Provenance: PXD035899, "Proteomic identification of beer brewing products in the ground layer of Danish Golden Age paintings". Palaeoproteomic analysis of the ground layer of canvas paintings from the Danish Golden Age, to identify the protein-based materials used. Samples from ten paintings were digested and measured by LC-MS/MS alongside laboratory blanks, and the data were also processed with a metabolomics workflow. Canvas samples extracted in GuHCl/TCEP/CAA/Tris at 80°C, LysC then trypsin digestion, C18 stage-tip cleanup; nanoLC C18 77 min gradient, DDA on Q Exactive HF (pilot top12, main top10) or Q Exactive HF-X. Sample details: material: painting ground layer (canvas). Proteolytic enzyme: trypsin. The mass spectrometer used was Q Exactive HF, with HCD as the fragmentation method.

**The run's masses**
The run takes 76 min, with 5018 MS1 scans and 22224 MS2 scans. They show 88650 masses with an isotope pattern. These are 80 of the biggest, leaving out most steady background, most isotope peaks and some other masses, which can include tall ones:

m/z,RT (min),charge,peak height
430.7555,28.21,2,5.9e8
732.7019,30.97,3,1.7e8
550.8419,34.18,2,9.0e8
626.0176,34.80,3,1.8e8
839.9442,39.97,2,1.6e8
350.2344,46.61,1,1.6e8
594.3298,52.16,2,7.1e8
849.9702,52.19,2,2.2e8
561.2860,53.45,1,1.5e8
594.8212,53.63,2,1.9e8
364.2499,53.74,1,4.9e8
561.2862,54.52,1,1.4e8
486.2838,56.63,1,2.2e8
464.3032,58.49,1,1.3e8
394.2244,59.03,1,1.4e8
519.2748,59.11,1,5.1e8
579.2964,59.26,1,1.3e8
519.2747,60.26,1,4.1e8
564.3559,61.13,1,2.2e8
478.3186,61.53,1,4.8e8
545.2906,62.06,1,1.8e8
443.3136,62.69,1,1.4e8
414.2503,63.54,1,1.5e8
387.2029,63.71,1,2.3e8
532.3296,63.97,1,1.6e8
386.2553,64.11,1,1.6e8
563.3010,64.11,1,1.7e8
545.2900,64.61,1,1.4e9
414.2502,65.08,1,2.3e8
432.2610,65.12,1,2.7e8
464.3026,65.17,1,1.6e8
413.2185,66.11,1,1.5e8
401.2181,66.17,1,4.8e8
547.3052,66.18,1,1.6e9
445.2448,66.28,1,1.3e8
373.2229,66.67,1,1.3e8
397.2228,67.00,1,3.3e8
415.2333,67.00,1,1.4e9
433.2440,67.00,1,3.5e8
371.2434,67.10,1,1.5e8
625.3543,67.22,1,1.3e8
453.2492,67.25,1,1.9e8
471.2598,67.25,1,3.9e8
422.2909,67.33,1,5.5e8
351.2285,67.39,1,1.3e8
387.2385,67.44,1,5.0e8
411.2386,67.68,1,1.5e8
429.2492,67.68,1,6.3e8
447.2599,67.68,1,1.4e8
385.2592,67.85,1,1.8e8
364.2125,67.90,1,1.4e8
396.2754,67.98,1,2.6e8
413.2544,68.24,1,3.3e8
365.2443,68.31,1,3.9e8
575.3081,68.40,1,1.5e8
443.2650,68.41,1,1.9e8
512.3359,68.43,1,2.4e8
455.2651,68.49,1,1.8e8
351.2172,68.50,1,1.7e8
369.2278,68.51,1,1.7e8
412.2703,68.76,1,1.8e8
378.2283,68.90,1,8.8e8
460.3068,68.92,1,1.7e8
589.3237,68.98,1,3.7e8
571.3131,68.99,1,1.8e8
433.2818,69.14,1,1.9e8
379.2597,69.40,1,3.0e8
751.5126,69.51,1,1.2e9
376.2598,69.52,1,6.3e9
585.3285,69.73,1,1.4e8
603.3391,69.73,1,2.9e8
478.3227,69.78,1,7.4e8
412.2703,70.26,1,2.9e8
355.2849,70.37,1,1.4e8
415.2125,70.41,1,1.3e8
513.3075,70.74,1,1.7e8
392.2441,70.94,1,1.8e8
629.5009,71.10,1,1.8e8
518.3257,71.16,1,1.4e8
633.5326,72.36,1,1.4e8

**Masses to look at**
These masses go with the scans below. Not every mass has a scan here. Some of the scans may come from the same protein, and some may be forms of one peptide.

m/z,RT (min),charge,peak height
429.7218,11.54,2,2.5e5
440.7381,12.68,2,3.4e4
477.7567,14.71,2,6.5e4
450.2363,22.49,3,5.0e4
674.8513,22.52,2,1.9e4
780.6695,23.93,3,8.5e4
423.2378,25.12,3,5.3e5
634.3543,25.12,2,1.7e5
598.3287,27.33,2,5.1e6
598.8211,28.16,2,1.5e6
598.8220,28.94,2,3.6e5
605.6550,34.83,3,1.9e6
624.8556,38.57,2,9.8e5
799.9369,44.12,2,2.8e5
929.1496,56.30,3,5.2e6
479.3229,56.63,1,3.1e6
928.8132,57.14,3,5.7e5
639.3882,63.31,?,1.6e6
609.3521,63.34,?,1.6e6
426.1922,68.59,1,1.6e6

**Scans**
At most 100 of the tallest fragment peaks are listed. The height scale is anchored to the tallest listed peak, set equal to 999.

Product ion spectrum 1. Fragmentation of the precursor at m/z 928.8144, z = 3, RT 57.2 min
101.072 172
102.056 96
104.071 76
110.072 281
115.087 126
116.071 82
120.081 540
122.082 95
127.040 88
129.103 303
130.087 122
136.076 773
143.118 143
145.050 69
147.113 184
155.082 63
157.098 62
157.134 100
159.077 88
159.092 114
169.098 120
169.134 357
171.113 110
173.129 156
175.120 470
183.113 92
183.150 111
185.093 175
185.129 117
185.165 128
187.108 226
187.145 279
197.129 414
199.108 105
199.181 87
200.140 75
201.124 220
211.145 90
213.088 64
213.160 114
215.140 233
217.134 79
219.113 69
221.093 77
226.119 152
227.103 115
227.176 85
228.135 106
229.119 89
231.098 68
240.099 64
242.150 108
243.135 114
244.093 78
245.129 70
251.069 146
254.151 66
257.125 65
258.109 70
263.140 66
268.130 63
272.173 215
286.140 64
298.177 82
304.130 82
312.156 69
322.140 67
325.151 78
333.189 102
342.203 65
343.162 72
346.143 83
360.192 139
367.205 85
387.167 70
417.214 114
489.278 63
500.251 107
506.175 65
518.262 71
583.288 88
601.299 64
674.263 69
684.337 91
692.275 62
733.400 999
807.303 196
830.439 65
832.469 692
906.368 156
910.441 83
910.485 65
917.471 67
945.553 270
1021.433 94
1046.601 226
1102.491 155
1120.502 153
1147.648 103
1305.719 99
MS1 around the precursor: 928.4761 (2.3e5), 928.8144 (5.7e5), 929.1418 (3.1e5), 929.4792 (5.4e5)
Likeliest peptide: TLPTM[Oxidation]C[Carbamidomethyl]SVN[Deamidated]VPVYGTTTIVPFGVGTR 0.85
Labelled peaks: 120.081: F immonium; 136.076: Y immonium; 175.120: y1; 187.145: a2; 197.129: b2-H2O; 215.140: b2; 304.130: internal YGT-H2O; 312.156: internal N[Deamidated]VP; 322.140: internal YGT; 333.189: y3; 346.143: internal PTM[Oxidation]; 360.192: internal PVY; 367.205: y7^2; 417.214: internal PVYG; 489.278: y5; 506.175: internal PTM[Oxidation]C[Carbamidomethyl]; 518.262: internal PVYGT; 692.275: internal PTM[Oxidation]C[Carbamidomethyl]SV; 733.400: y7; 832.469: y8; 945.553: y9; 1021.433: b9; 1046.601: y10; 1102.491: b10-H2O; 1120.502: b10; 1147.648: y11; 1305.719: y13

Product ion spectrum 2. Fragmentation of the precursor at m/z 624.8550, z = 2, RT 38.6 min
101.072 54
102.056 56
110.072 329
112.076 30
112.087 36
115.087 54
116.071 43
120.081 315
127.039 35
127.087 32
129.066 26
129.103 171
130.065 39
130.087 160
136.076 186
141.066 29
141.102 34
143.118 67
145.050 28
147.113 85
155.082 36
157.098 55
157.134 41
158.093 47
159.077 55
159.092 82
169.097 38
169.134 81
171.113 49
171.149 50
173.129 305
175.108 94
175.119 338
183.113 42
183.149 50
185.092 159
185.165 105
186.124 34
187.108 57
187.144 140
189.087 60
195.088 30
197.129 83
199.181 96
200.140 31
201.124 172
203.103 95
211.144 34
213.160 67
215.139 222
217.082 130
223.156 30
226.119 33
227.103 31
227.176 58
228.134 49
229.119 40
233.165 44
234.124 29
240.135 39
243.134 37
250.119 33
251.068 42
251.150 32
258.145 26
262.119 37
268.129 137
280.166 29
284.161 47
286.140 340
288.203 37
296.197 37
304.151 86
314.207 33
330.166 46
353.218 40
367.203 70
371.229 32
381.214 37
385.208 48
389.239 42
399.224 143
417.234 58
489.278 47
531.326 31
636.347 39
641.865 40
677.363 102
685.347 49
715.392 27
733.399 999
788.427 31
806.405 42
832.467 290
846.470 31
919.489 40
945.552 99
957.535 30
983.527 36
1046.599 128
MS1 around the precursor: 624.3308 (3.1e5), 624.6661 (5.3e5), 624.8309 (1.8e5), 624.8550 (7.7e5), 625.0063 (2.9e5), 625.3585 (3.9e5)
Against scan 1, this peptide measures about 1535.73 Da lighter. The peaks in common include scan 1's y1, y5, y7, y7^2, y8, y9 and y10.
Likeliest peptide: TTTIVPFGVGTR 0.99
Labelled peaks: 112.087: R-NH3 immonium; 120.081: F immonium; 158.093: y1-NH3; 175.108: a2; 175.119: y1; 185.092: b2-H2O; 203.103: b2; 240.135: internal VGT-H2O; 258.145: internal VGT; 286.140: b3-H2O; 296.197: internal TIV-H2O; 304.151: b3; 314.207: internal TIV; 367.203: y7^2; 389.239: a4; 399.224: b4-H2O; 417.234: b4; 489.278: y5; 636.347: y6; 715.392: y7-H2O; 733.399: y7; 832.467: y8; 945.552: y9; 1046.599: y10

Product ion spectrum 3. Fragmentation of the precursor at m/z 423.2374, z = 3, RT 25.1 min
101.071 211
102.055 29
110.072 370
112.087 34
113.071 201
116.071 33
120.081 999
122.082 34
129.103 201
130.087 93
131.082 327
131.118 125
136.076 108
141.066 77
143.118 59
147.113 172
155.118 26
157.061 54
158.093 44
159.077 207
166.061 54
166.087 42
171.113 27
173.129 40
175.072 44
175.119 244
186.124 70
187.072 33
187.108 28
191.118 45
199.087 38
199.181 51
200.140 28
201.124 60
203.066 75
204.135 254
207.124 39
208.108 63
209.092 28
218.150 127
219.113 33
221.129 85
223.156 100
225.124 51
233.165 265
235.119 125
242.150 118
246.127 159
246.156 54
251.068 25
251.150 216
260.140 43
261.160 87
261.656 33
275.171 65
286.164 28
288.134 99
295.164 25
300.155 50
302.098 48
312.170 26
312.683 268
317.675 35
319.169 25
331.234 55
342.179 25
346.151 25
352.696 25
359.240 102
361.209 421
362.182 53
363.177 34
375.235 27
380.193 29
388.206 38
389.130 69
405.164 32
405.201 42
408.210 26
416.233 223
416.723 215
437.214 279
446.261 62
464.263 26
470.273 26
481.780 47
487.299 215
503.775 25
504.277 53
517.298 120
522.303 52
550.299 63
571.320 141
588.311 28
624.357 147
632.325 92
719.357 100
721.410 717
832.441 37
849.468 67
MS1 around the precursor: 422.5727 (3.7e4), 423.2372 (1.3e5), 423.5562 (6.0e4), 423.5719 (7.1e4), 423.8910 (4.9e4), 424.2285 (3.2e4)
Likeliest peptide: GTFLQPHQIAR 0.99
Labelled peaks: 101.071: Q immonium; 110.072: H immonium; 112.087: R-NH3 immonium; 120.081: F immonium; 131.082: a2; 141.066: b2-H2O; 158.093: y1-NH3; 159.077: b2; 175.119: y1; 207.124: internal PH-CO; 233.165: internal FL-CO; 235.119: internal PH; 242.150: internal LQ; 246.156: y2; 261.160: internal FL; 288.134: b3-H2O; 312.683: y5^2; 352.696: y6-NH3^2; 359.240: y3; 361.209: y6^2; 363.177: internal QPH; 416.723: y7-NH3^2; 470.273: y4-NH3; 481.780: y8^2; 487.299: y4; 624.357: y5; 721.410: y6; 832.441: y7-NH3; 849.468: y7

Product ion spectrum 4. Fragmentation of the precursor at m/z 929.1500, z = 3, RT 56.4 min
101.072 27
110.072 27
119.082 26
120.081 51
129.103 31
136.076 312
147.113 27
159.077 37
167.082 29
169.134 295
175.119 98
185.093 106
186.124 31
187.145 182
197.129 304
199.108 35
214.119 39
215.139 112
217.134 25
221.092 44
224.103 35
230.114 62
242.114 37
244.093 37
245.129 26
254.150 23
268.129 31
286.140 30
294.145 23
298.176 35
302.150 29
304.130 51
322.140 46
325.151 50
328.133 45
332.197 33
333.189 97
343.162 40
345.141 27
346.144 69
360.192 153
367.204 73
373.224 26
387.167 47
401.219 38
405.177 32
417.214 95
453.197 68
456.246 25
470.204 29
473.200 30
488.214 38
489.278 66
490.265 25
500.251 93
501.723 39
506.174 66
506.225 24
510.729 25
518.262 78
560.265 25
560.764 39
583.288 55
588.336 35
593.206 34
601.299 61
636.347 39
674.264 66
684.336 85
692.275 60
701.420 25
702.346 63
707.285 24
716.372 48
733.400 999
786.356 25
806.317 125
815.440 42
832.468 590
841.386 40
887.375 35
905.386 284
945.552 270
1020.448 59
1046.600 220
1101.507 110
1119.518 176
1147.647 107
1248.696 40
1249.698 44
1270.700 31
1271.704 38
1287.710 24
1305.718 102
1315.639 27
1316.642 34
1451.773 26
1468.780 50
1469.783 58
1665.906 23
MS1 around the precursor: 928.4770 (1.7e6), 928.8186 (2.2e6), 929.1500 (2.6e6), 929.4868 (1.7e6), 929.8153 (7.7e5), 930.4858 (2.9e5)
Likeliest peptide: TLPTM[Oxidation]C[Carbamidomethyl]SVNVPVYGTTTIVPFGVGTR with an M+2 precursor 0.95
Labelled peaks: 120.081: F immonium; 136.076: Y immonium; 159.077: internal GT; 175.119: y1; 186.124: internal VN-CO; 187.145: a2; 197.129: b2-H2O; 199.108: internal PT; 214.119: internal VN; 215.139: b2; 217.134: internal PF-CO; 221.092: internal YG; 245.129: internal PF; 302.150: internal PFG; 304.130: internal YGT-H2O; 322.140: internal YGT; 328.133: internal PTM[Oxidation]-H2O; 333.189: y3; 346.144: internal PTM[Oxidation]; 360.192: internal PVY; 367.204: y7^2; 401.219: internal VPFG; 417.214: internal PVYG; 489.278: y5; 506.174: internal PTM[Oxidation]C[Carbamidomethyl]; 518.262: internal PVYGT; 593.206: internal PTM[Oxidation]C[Carbamidomethyl]S; 636.347: y6; 692.275: internal PTM[Oxidation]C[Carbamidomethyl]SV; 716.372: y7-NH3; 733.400: y7; 815.440: y8-NH3; 832.468: y8; 945.552: y9; 1020.448: b9; 1046.600: y10; 1101.507: b10-H2O; 1119.518: b10; 1147.647: y11; 1248.696: y12; 1249.698: y12 M+1; 1287.710: y13-H2O; 1305.718: y13; 1315.639: b12; 1316.642: b12 M+1; 1468.780: y14; 1469.783: y14 M+1

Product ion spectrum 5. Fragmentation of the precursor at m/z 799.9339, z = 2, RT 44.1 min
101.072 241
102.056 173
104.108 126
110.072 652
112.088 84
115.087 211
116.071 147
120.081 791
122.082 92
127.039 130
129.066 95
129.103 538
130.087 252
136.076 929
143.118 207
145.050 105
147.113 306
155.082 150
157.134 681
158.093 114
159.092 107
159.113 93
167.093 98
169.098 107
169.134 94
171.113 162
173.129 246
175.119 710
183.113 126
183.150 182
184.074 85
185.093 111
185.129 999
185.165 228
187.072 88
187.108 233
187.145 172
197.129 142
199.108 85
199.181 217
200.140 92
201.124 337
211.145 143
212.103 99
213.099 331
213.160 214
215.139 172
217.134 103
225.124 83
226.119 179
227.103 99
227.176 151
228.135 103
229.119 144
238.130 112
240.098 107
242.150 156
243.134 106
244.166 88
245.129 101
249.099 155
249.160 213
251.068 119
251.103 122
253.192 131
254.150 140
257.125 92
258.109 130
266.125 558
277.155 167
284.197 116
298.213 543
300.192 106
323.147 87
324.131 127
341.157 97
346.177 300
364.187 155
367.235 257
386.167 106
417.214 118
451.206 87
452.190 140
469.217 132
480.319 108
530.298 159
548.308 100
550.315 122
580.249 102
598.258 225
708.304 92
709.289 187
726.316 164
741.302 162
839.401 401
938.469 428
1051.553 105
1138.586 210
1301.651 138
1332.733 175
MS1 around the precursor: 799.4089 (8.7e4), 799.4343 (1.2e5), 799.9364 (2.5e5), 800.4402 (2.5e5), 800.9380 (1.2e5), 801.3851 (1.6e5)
Likeliest peptide: AIIYSIVLQEQQHG 0.99
Labelled peaks: 101.072: Q immonium; 102.056: E immonium; 110.072: H immonium; 136.076: Y immonium; 157.134: a2; 185.129: b2; 213.099: y2; 298.213: b3; 300.192: internal SIV; 323.147: y3-H2O; 324.131: y3-NH3; 341.157: y3; 346.177: internal IYS-H2O; 364.187: internal IYS; 386.167: internal QEQ; 451.206: y4-H2O; 452.190: y4-NH3; 469.217: y4; 530.298: b5-H2O; 548.308: b5; 580.249: y5-H2O; 598.258: y5; 708.304: y6-H2O; 709.289: y6-NH3; 726.316: y6; 839.401: y7; 938.469: y8; 1051.553: y9; 1138.586: y10; 1301.651: y11

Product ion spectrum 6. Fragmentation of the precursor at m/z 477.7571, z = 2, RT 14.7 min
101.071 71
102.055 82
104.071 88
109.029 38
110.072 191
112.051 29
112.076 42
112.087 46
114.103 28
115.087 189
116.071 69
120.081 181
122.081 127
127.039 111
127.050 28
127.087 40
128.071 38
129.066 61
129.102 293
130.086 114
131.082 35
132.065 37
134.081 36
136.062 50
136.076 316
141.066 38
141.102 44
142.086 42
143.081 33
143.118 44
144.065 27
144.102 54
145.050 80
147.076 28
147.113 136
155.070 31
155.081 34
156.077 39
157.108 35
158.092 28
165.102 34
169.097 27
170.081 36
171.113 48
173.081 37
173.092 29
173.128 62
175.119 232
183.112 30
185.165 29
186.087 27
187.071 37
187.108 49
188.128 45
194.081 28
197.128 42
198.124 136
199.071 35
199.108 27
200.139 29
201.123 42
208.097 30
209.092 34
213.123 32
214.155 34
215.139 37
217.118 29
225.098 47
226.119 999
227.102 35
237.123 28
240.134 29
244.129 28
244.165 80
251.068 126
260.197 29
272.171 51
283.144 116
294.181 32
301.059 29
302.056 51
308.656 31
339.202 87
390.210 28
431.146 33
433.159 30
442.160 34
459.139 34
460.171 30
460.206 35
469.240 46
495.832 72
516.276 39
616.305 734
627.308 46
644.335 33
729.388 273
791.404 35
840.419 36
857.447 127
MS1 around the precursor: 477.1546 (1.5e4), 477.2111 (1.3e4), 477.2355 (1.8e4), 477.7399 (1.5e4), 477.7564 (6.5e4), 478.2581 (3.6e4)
Likeliest peptide: PQIPEQSR 0.95
Labelled peaks: 101.071: Q immonium; 102.055: E immonium; 112.087: R-NH3 immonium; 157.108: y1-H2O; 158.092: y1-NH3; 175.119: y1; 198.124: a2; 209.092: b2-NH3; 226.119: b2; 308.656: y5^2; 339.202: b3; 390.210: y3; 469.240: precursor-NH3^2; 616.305: y5; 729.388: y6; 840.419: y7-NH3; 857.447: y7

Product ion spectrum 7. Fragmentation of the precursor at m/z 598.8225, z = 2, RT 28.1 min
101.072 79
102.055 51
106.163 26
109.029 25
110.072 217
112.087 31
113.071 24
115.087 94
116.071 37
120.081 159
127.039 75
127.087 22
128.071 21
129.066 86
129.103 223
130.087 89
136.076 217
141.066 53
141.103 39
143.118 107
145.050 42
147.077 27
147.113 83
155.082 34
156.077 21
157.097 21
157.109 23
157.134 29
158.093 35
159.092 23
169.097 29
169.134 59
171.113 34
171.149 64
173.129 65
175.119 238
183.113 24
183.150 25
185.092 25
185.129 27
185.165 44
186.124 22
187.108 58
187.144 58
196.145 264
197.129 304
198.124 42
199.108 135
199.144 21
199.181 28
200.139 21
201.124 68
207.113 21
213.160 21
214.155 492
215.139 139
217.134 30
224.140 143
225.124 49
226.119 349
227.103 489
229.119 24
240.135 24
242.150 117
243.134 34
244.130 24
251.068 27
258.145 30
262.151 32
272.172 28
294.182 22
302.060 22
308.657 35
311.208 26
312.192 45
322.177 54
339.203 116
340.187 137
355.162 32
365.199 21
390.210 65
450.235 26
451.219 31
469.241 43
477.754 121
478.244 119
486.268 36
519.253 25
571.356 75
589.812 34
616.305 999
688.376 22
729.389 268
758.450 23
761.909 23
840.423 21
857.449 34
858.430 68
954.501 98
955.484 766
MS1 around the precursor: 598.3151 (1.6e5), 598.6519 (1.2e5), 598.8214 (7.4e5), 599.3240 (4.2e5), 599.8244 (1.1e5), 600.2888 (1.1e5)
Against scan 6, the neutral mass is about 242.13 Da heavier. The peaks in common include scan 6's y1, y3, y5, y5^2 and y6.
Likeliest peptide: QLPQ[Deamidated]IPEQSR 0.99
Labelled peaks: 101.072: a1; 102.055: E immonium; 112.087: R-NH3 immonium; 157.109: y1-H2O; 158.093: y1-NH3; 175.119: y1; 199.108: internal PQ[Deamidated]-CO; 214.155: a2; 215.139: internal Q[Deamidated]I-CO; 224.140: b2-H2O; 225.124: b2-NH3; 227.103: internal PQ[Deamidated]; 242.150: b2; 243.134: internal Q[Deamidated]I; 262.151: y2; 308.657: y5^2; 311.208: a3; 322.177: b3-NH3; 339.203: b3; 340.187: internal LPQ[Deamidated]; 355.162: internal PEQ; 365.199: y6^2; 390.210: y3; 450.235: b4-H2O; 451.219: b4-NH3; 469.241: y8-H2O^2; 478.244: y8^2; 519.253: y4; 589.812: precursor-H2O^2; 616.305: y5; 729.389: y6; 840.423: y7-H2O; 858.430: y7; 955.484: y8

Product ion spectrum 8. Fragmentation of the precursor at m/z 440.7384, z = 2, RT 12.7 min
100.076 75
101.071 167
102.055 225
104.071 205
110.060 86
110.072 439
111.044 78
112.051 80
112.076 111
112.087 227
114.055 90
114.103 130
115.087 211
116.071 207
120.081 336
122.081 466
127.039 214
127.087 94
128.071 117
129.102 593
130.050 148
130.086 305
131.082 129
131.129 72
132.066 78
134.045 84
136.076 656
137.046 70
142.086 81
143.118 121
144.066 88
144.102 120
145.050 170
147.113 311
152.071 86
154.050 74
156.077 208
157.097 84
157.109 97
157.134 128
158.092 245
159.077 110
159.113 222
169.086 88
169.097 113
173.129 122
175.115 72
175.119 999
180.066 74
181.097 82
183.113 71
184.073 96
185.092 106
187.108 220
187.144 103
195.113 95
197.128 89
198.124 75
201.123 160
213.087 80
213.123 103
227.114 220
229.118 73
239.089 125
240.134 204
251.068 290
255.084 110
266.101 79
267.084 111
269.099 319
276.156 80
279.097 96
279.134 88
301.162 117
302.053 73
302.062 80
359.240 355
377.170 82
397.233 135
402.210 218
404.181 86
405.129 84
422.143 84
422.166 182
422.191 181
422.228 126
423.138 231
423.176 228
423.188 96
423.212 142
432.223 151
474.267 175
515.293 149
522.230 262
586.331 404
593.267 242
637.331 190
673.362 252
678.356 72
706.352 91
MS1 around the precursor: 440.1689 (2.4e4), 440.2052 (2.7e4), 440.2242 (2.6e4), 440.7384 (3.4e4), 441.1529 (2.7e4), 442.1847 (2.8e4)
Likeliest peptide: SRYDAIR 0.95
Labelled peaks: 112.087: R-NH3 immonium; 136.076: Y immonium; 157.109: y1-H2O; 158.092: y1-NH3; 175.119: y1; 227.114: b2-NH3; 359.240: y3; 432.223: precursor-NH3^2; 474.267: y4; 522.230: b4; 593.267: b5; 637.331: y5; 678.356: a6; 706.352: b6

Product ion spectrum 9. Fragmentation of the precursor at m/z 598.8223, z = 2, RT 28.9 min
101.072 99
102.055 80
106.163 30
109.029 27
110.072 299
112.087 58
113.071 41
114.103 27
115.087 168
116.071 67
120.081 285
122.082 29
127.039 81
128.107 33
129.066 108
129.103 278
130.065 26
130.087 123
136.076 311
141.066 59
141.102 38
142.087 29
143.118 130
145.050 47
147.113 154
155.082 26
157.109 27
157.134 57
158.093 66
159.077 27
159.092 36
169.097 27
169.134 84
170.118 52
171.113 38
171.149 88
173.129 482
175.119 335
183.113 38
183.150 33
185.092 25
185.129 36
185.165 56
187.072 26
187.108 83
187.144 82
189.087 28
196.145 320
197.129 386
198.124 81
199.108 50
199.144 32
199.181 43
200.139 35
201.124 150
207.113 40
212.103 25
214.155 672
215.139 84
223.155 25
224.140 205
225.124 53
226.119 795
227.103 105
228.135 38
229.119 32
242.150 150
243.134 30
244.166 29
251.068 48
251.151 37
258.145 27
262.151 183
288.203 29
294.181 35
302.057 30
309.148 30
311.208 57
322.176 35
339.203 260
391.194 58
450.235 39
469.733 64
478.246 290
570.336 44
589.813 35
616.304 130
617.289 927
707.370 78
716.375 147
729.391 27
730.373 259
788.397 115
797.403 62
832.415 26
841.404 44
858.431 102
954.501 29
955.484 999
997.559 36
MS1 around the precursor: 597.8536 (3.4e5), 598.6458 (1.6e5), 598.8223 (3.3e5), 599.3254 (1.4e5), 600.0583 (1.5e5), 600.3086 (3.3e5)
The same precursor as scan 7. A modification may sit on another residue here, which would move the fragments between the two sites. Recurring here: that scan's b2, b3, y1, y2, y7, y8 and y8^2.
Likeliest peptide: QLPQIPEQ[Deamidated]SR 0.99
Labelled peaks: 101.072: a1; 102.055: E immonium; 112.087: R-NH3 immonium; 157.109: y1-H2O; 158.093: y1-NH3; 175.119: y1; 198.124: internal PQ-CO; 199.108: internal PE-CO; 214.155: a2; 224.140: b2-H2O; 225.124: b2-NH3; 226.119: internal PQ; 227.103: internal PE; 242.150: b2; 262.151: y2; 309.148: y5^2; 311.208: a3; 322.176: b3-NH3; 339.203: b3; 391.194: y3; 450.235: b4-NH3; 469.733: y8-NH3^2; 478.246: y8^2; 589.813: precursor-H2O^2; 617.289: y5; 730.373: y6; 841.404: y7-NH3; 858.431: y7; 955.484: y8

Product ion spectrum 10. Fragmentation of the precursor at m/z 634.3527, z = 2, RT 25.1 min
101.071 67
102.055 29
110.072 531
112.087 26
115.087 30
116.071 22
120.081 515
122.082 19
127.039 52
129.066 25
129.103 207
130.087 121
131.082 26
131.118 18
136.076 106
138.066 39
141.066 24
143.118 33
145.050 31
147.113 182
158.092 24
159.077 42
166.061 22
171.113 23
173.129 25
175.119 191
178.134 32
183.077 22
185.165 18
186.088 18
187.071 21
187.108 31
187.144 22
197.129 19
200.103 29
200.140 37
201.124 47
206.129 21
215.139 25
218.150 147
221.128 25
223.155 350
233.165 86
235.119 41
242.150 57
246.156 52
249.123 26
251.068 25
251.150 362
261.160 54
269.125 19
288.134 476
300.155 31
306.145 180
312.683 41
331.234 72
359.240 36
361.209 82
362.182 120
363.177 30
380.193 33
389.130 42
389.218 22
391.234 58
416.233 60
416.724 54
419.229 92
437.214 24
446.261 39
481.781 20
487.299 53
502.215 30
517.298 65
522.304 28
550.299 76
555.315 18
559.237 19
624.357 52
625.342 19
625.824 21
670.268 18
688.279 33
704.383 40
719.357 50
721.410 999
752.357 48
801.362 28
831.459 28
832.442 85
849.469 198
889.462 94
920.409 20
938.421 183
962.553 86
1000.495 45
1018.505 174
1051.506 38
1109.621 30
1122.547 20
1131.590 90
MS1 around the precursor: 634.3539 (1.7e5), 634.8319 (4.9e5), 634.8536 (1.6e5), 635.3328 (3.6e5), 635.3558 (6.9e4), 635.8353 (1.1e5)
Same neutral mass as scan 3, in a different charge state and at about the same time. The peaks in common include that scan's y3, y4, y5, y5^2, y6, y6^2, y7 and y8^2.
Likeliest peptide: GTFLQPHQIAR 0.99
Labelled peaks: 101.071: Q immonium; 110.072: H immonium; 112.087: R-NH3 immonium; 120.081: F immonium; 131.082: a2; 141.066: b2-H2O; 158.092: y1-NH3; 159.077: b2; 175.119: y1; 221.128: internal TF-CO; 233.165: internal FL-CO; 235.119: internal PH; 242.150: internal LQ; 246.156: y2; 249.123: internal TF; 261.160: internal FL; 288.134: b3-H2O; 306.145: b3; 312.683: y5^2; 359.240: y3; 361.209: y6^2; 363.177: internal QPH; 389.218: internal FLQ; 391.234: a4; 416.724: y7-NH3^2; 419.229: b4; 481.781: y8^2; 487.299: y4; 555.315: y9^2; 624.357: y5; 625.342: precursor-H2O^2; 704.383: y6-NH3; 721.410: y6; 832.442: y7-NH3; 849.469: y7; 962.553: y8; 1109.621: y9

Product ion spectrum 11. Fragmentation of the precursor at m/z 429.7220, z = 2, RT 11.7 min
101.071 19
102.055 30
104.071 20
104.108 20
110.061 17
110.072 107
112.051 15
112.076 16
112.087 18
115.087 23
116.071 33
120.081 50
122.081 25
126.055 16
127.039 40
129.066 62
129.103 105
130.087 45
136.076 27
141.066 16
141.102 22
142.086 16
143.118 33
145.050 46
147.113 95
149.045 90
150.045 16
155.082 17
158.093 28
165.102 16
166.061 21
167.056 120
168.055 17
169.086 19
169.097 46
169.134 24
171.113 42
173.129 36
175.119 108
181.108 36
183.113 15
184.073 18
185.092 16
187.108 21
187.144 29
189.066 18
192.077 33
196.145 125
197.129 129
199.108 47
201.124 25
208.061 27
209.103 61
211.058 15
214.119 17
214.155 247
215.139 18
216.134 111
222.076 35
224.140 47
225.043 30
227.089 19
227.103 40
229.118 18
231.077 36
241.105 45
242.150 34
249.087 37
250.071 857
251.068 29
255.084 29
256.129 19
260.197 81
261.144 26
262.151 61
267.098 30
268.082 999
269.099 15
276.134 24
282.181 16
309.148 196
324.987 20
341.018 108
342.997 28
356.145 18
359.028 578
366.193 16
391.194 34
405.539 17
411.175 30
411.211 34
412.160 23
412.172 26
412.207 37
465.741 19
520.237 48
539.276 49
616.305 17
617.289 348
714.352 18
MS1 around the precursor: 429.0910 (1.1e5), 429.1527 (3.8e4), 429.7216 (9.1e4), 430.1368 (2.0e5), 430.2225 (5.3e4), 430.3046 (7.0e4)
Compared with scan 9, the neutral mass is about 338.20 Da lighter. Shared peaks include scan 9's b2, y1, y2, y3, y5 and y5^2. Moved by the same mass: that scan's y7 to 520.237 (y4 here).
Likeliest peptide: QIPEQ[Deamidated]SR 0.99
Labelled peaks: 101.071: a1; 102.055: E immonium; 112.087: R-NH3 immonium; 158.093: y1-NH3; 175.119: y1; 214.155: a2; 224.140: b2-H2O; 242.150: b2; 262.151: y2; 309.148: y5^2; 391.194: y3; 520.237: y4; 617.289: y5

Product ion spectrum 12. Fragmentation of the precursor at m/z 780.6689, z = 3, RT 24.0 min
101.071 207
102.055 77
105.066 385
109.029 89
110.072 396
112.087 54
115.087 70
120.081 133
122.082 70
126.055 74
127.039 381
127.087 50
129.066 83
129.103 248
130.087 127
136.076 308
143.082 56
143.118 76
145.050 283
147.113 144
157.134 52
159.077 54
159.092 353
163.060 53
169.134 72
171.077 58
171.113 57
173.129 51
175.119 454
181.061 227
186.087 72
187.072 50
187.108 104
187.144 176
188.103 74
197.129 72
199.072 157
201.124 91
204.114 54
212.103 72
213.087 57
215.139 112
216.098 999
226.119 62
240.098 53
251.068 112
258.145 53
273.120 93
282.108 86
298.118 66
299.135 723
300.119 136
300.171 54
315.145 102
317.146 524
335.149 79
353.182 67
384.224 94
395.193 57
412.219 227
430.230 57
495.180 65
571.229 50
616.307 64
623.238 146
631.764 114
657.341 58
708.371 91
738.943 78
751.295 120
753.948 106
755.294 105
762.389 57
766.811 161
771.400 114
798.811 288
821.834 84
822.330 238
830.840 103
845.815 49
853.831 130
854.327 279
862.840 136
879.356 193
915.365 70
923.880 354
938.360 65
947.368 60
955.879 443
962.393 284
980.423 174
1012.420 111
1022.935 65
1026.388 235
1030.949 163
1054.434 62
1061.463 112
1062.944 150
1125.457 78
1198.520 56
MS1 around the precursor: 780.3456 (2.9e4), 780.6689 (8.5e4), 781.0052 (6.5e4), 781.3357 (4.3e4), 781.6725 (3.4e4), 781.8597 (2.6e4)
Likeliest peptide: SQTLWQSSC[Carbamidomethyl]HVM[Oxidation]QQQC[Carbamidomethyl]C[Carbamidomethyl]R 0.99
Labelled peaks: 101.071: Q immonium; 110.072: H immonium; 112.087: R-NH3 immonium; 159.092: W immonium; 175.119: y1; 187.144: internal TL-CO; 188.103: a2; 197.129: internal TL-H2O; 199.072: b2-NH3; 215.139: internal TL; 216.098: b2; 299.135: b3-H2O; 300.119: b3-NH3; 300.171: internal LW; 315.145: internal WQ; 317.146: b3; 335.149: y2; 412.219: b4-H2O; 430.230: b4; 495.180: y3; 616.307: b5; 623.238: y4; 631.764: y9^2; 751.295: y5; 755.294: y11^2; 766.811: y12-CH4SO^2; 798.811: y12^2; 830.840: y13-CH4SO^2; 853.831: y13-H2O^2; 854.327: y13-NH3^2; 862.840: y13^2; 879.356: y6; 923.880: y14-CH4SO^2; 947.368: y14-NH3^2; 955.879: y14^2; 962.393: y7-CH4SO; 980.423: y15-CH4SO^2; 1012.420: y15^2; 1026.388: y7; 1030.949: y16-CH4SO^2; 1054.434: y16-NH3^2; 1061.463: y8-CH4SO; 1062.944: y16^2; 1125.457: y8; 1198.520: y9-CH4SO

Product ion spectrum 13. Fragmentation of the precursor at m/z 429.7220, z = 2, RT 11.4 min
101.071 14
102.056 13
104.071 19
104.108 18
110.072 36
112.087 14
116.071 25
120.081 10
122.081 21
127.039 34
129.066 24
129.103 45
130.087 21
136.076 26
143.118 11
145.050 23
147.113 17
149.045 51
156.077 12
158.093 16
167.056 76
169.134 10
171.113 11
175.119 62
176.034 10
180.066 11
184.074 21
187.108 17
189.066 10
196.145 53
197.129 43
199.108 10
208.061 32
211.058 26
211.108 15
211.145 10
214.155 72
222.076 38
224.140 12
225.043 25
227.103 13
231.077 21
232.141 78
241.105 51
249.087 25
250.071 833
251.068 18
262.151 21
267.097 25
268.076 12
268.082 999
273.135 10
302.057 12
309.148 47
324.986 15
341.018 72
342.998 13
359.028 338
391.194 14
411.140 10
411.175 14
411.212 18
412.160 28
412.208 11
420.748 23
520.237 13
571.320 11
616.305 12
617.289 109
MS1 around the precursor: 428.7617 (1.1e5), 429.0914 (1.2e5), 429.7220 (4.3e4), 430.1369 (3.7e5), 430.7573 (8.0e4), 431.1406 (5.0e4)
The same precursor as scan 11 and at about the same time. Shared peaks include that scan's y1, y2, y3, y4, y5 and y5^2.
Likeliest peptide: QIPEQ[Deamidated]SR 0.85
Labelled peaks: 101.071: a1; 102.056: E immonium; 112.087: R-NH3 immonium; 158.093: y1-NH3; 175.119: y1; 214.155: a2; 224.140: b2-H2O; 262.151: y2; 309.148: y5^2; 391.194: y3; 520.237: y4; 617.289: y5

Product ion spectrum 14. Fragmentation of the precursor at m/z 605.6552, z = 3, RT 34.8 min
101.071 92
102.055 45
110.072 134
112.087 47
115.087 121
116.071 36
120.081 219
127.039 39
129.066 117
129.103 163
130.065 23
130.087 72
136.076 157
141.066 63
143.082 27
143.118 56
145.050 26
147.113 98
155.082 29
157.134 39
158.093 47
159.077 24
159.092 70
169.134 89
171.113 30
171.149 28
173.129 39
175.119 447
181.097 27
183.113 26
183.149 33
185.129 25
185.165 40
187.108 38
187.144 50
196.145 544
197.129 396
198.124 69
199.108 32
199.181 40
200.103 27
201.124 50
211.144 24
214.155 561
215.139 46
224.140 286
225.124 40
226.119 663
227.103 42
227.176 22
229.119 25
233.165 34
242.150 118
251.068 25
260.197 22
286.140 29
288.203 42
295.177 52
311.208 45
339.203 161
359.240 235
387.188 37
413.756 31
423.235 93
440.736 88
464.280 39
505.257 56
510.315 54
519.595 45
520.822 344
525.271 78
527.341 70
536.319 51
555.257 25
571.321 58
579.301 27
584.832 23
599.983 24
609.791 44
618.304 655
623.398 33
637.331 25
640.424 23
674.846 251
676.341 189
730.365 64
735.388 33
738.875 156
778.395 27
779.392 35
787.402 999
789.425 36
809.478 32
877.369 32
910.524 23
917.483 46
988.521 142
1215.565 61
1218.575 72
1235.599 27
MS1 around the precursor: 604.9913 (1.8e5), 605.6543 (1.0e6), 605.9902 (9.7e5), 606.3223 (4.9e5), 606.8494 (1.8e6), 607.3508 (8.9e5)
Compared with scan 7, the neutral mass is about 618.31 Da heavier. Shared peaks include scan 7's b2, b3 and y1. Shifted by that mass, divided by the ion's charge: that scan's y8^2 to 787.402 (y13^2 here).
Likeliest peptide: QLPQIPEQ[Deamidated]SRYDAIR 0.99
Labelled peaks: 101.071: a1; 102.055: E immonium; 112.087: R-NH3 immonium; 136.076: Y immonium; 157.134: internal AI-CO; 158.093: y1-NH3; 175.119: y1; 183.149: internal LP-CO; 185.129: internal AI; 198.124: internal PQ-CO; 199.108: internal PE-CO; 211.144: internal LP; 214.155: a2; 224.140: b2-H2O; 225.124: b2-NH3; 226.119: internal PQ; 227.103: internal PE; 242.150: b2; 288.203: y2; 311.208: a3; 339.203: b3; 359.240: y3; 440.736: y7^2; 505.257: y8^2; 525.271: y13^3; 609.791: y10-NH3^2; 618.304: y10^2; 637.331: y5; 674.846: y11^2; 730.365: y12-NH3^2; 738.875: y12^2; 778.395: y13-H2O^2; 787.402: y13^2; 1218.575: y10-NH3; 1235.599: y10

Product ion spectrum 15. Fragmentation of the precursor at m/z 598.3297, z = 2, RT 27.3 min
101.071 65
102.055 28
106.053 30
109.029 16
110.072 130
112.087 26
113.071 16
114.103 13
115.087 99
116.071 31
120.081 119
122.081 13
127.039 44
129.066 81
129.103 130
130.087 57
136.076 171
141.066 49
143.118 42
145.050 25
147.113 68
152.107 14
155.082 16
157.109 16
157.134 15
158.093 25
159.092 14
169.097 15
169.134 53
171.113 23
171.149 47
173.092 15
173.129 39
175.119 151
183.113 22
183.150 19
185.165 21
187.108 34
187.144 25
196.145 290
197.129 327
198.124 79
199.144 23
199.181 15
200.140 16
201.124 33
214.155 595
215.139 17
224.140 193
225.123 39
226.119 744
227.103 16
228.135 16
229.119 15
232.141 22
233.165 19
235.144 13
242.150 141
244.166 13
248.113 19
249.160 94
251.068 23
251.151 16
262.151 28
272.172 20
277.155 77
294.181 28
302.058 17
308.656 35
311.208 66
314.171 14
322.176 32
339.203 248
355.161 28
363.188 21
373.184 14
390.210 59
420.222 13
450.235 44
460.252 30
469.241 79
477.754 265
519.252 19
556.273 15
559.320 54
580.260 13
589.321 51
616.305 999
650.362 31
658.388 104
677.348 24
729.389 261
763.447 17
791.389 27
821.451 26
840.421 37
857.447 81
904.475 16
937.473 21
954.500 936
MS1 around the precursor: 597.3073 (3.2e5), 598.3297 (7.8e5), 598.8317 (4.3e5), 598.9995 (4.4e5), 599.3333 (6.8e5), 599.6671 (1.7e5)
Against scan 9, this peptide measures about 0.99 Da lighter. Recurring here: scan 9's b2, b3, y1 and y2. Moved by the same mass, divided by the ion's charge: that scan's y3 to 390.210, y5 to 616.305, y5^2 to 308.656, y6 to 729.389, y7 to 857.447.
Likeliest peptide: QLPQIPEQSR 0.99
Labelled peaks: 101.071: a1; 102.055: E immonium; 112.087: R-NH3 immonium; 157.109: y1-H2O; 158.093: y1-NH3; 175.119: y1; 198.124: internal PQ-CO; 214.155: a2; 224.140: b2-H2O; 225.123: b2-NH3; 226.119: internal PQ; 227.103: internal PE; 242.150: b2; 262.151: y2; 308.656: y5^2; 311.208: a3; 322.176: b3-NH3; 339.203: b3; 355.161: internal PEQ; 373.184: y3-NH3; 390.210: y3; 420.222: y7-H2O^2; 450.235: b4-NH3; 469.241: y8-NH3^2; 477.754: y8^2; 519.252: y4; 589.321: precursor-H2O^2; 616.305: y5; 729.389: y6; 840.421: y7-NH3; 857.447: y7; 937.473: y8-NH3; 954.500: y8

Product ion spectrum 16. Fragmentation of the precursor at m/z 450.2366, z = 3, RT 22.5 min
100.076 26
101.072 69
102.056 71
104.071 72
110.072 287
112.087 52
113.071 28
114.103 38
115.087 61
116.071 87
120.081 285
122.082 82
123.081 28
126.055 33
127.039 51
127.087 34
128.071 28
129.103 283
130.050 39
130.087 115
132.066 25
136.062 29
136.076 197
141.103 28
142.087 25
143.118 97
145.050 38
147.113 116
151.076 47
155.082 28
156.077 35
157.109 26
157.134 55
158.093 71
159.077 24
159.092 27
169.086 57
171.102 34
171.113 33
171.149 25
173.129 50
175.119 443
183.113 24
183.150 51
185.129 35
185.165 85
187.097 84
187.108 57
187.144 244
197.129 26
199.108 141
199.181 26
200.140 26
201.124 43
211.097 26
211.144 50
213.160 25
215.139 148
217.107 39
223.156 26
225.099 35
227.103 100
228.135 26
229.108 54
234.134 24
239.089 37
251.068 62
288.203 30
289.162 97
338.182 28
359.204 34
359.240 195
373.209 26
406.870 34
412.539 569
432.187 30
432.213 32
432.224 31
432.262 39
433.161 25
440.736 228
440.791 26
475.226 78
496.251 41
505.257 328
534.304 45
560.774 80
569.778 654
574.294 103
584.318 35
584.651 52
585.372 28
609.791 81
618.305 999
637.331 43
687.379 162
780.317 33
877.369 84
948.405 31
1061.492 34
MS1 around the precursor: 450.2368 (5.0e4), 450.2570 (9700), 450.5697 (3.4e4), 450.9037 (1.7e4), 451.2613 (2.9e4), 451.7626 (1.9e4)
Against scan 14, the neutral mass is about 466.26 Da lighter. Recurring here: that scan's y1, y2, y3, y5, y7^2, y8^2 and y10^2.
Likeliest peptide: IPEQ[Deamidated]SRYDAIR 0.99
Labelled peaks: 102.056: E immonium; 112.087: R-NH3 immonium; 136.076: Y immonium; 157.109: y1-H2O; 158.093: y1-NH3; 175.119: y1; 183.150: a2; 211.144: b2; 288.203: y2; 359.240: y3; 412.539: y10^3; 432.224: y7-NH3^2; 440.736: y7^2; 496.251: y8-H2O^2; 505.257: y8^2; 560.774: y9-H2O^2; 569.778: y9^2; 609.791: y10-NH3^2; 618.305: y10^2; 637.331: y5; 1061.492: b9

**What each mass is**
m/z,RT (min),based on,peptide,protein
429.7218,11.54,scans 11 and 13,QIPEQ[Deamidated]SR,GluB3-4
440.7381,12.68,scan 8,SRYDAIR,GluB3-4
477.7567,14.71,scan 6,PQIPEQSR,GluB3-4
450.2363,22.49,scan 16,IPEQ[Deamidated]SRYDAIR,GluB3-4
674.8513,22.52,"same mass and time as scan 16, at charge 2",IPEQ[Deamidated]SRYDAIR,GluB3-4
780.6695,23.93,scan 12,SQTLWQSSC[Carbamidomethyl]HVM[Oxidation]QQQC[Carbamidomethyl]C[Carbamidomethyl]R,a variant or close relative of GluB3-4
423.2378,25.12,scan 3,GTFLQPHQIAR,a variant or close relative of GluB3-4
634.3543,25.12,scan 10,GTFLQPHQIAR,a variant or close relative of GluB3-4
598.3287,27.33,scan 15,QLPQIPEQSR,GluB3-4
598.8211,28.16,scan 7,QLPQ[Deamidated]IPEQSR,GluB3-4
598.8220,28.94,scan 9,QLPQIPEQ[Deamidated]SR,GluB3-4
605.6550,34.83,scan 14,QLPQIPEQ[Deamidated]SRYDAIR,GluB3-4
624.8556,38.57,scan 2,TTTIVPFGVGTR,GluB3-4
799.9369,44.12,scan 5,AIIYSIVLQEQQHG,GluB3-4
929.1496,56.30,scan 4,TLPTM[Oxidation]C[Carbamidomethyl]SVNVPVYGTTTIVPFGVGTR with an M+2 precursor,GluB3-4
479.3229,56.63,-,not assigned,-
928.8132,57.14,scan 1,TLPTM[Oxidation]C[Carbamidomethyl]SVN[Deamidated]VPVYGTTTIVPFGVGTR,GluB3-4
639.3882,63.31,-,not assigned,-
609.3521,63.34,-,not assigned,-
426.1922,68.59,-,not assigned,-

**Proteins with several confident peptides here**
- Scans 1, 2, 3, 4, 5, 6, 7, 8, 9, 10, 11, 12, 13, 14, 15 and 16: 11 peptides of LMW-B4 (GluB3-4, B2Y2S6, Triticum aestivum) or of its close relatives.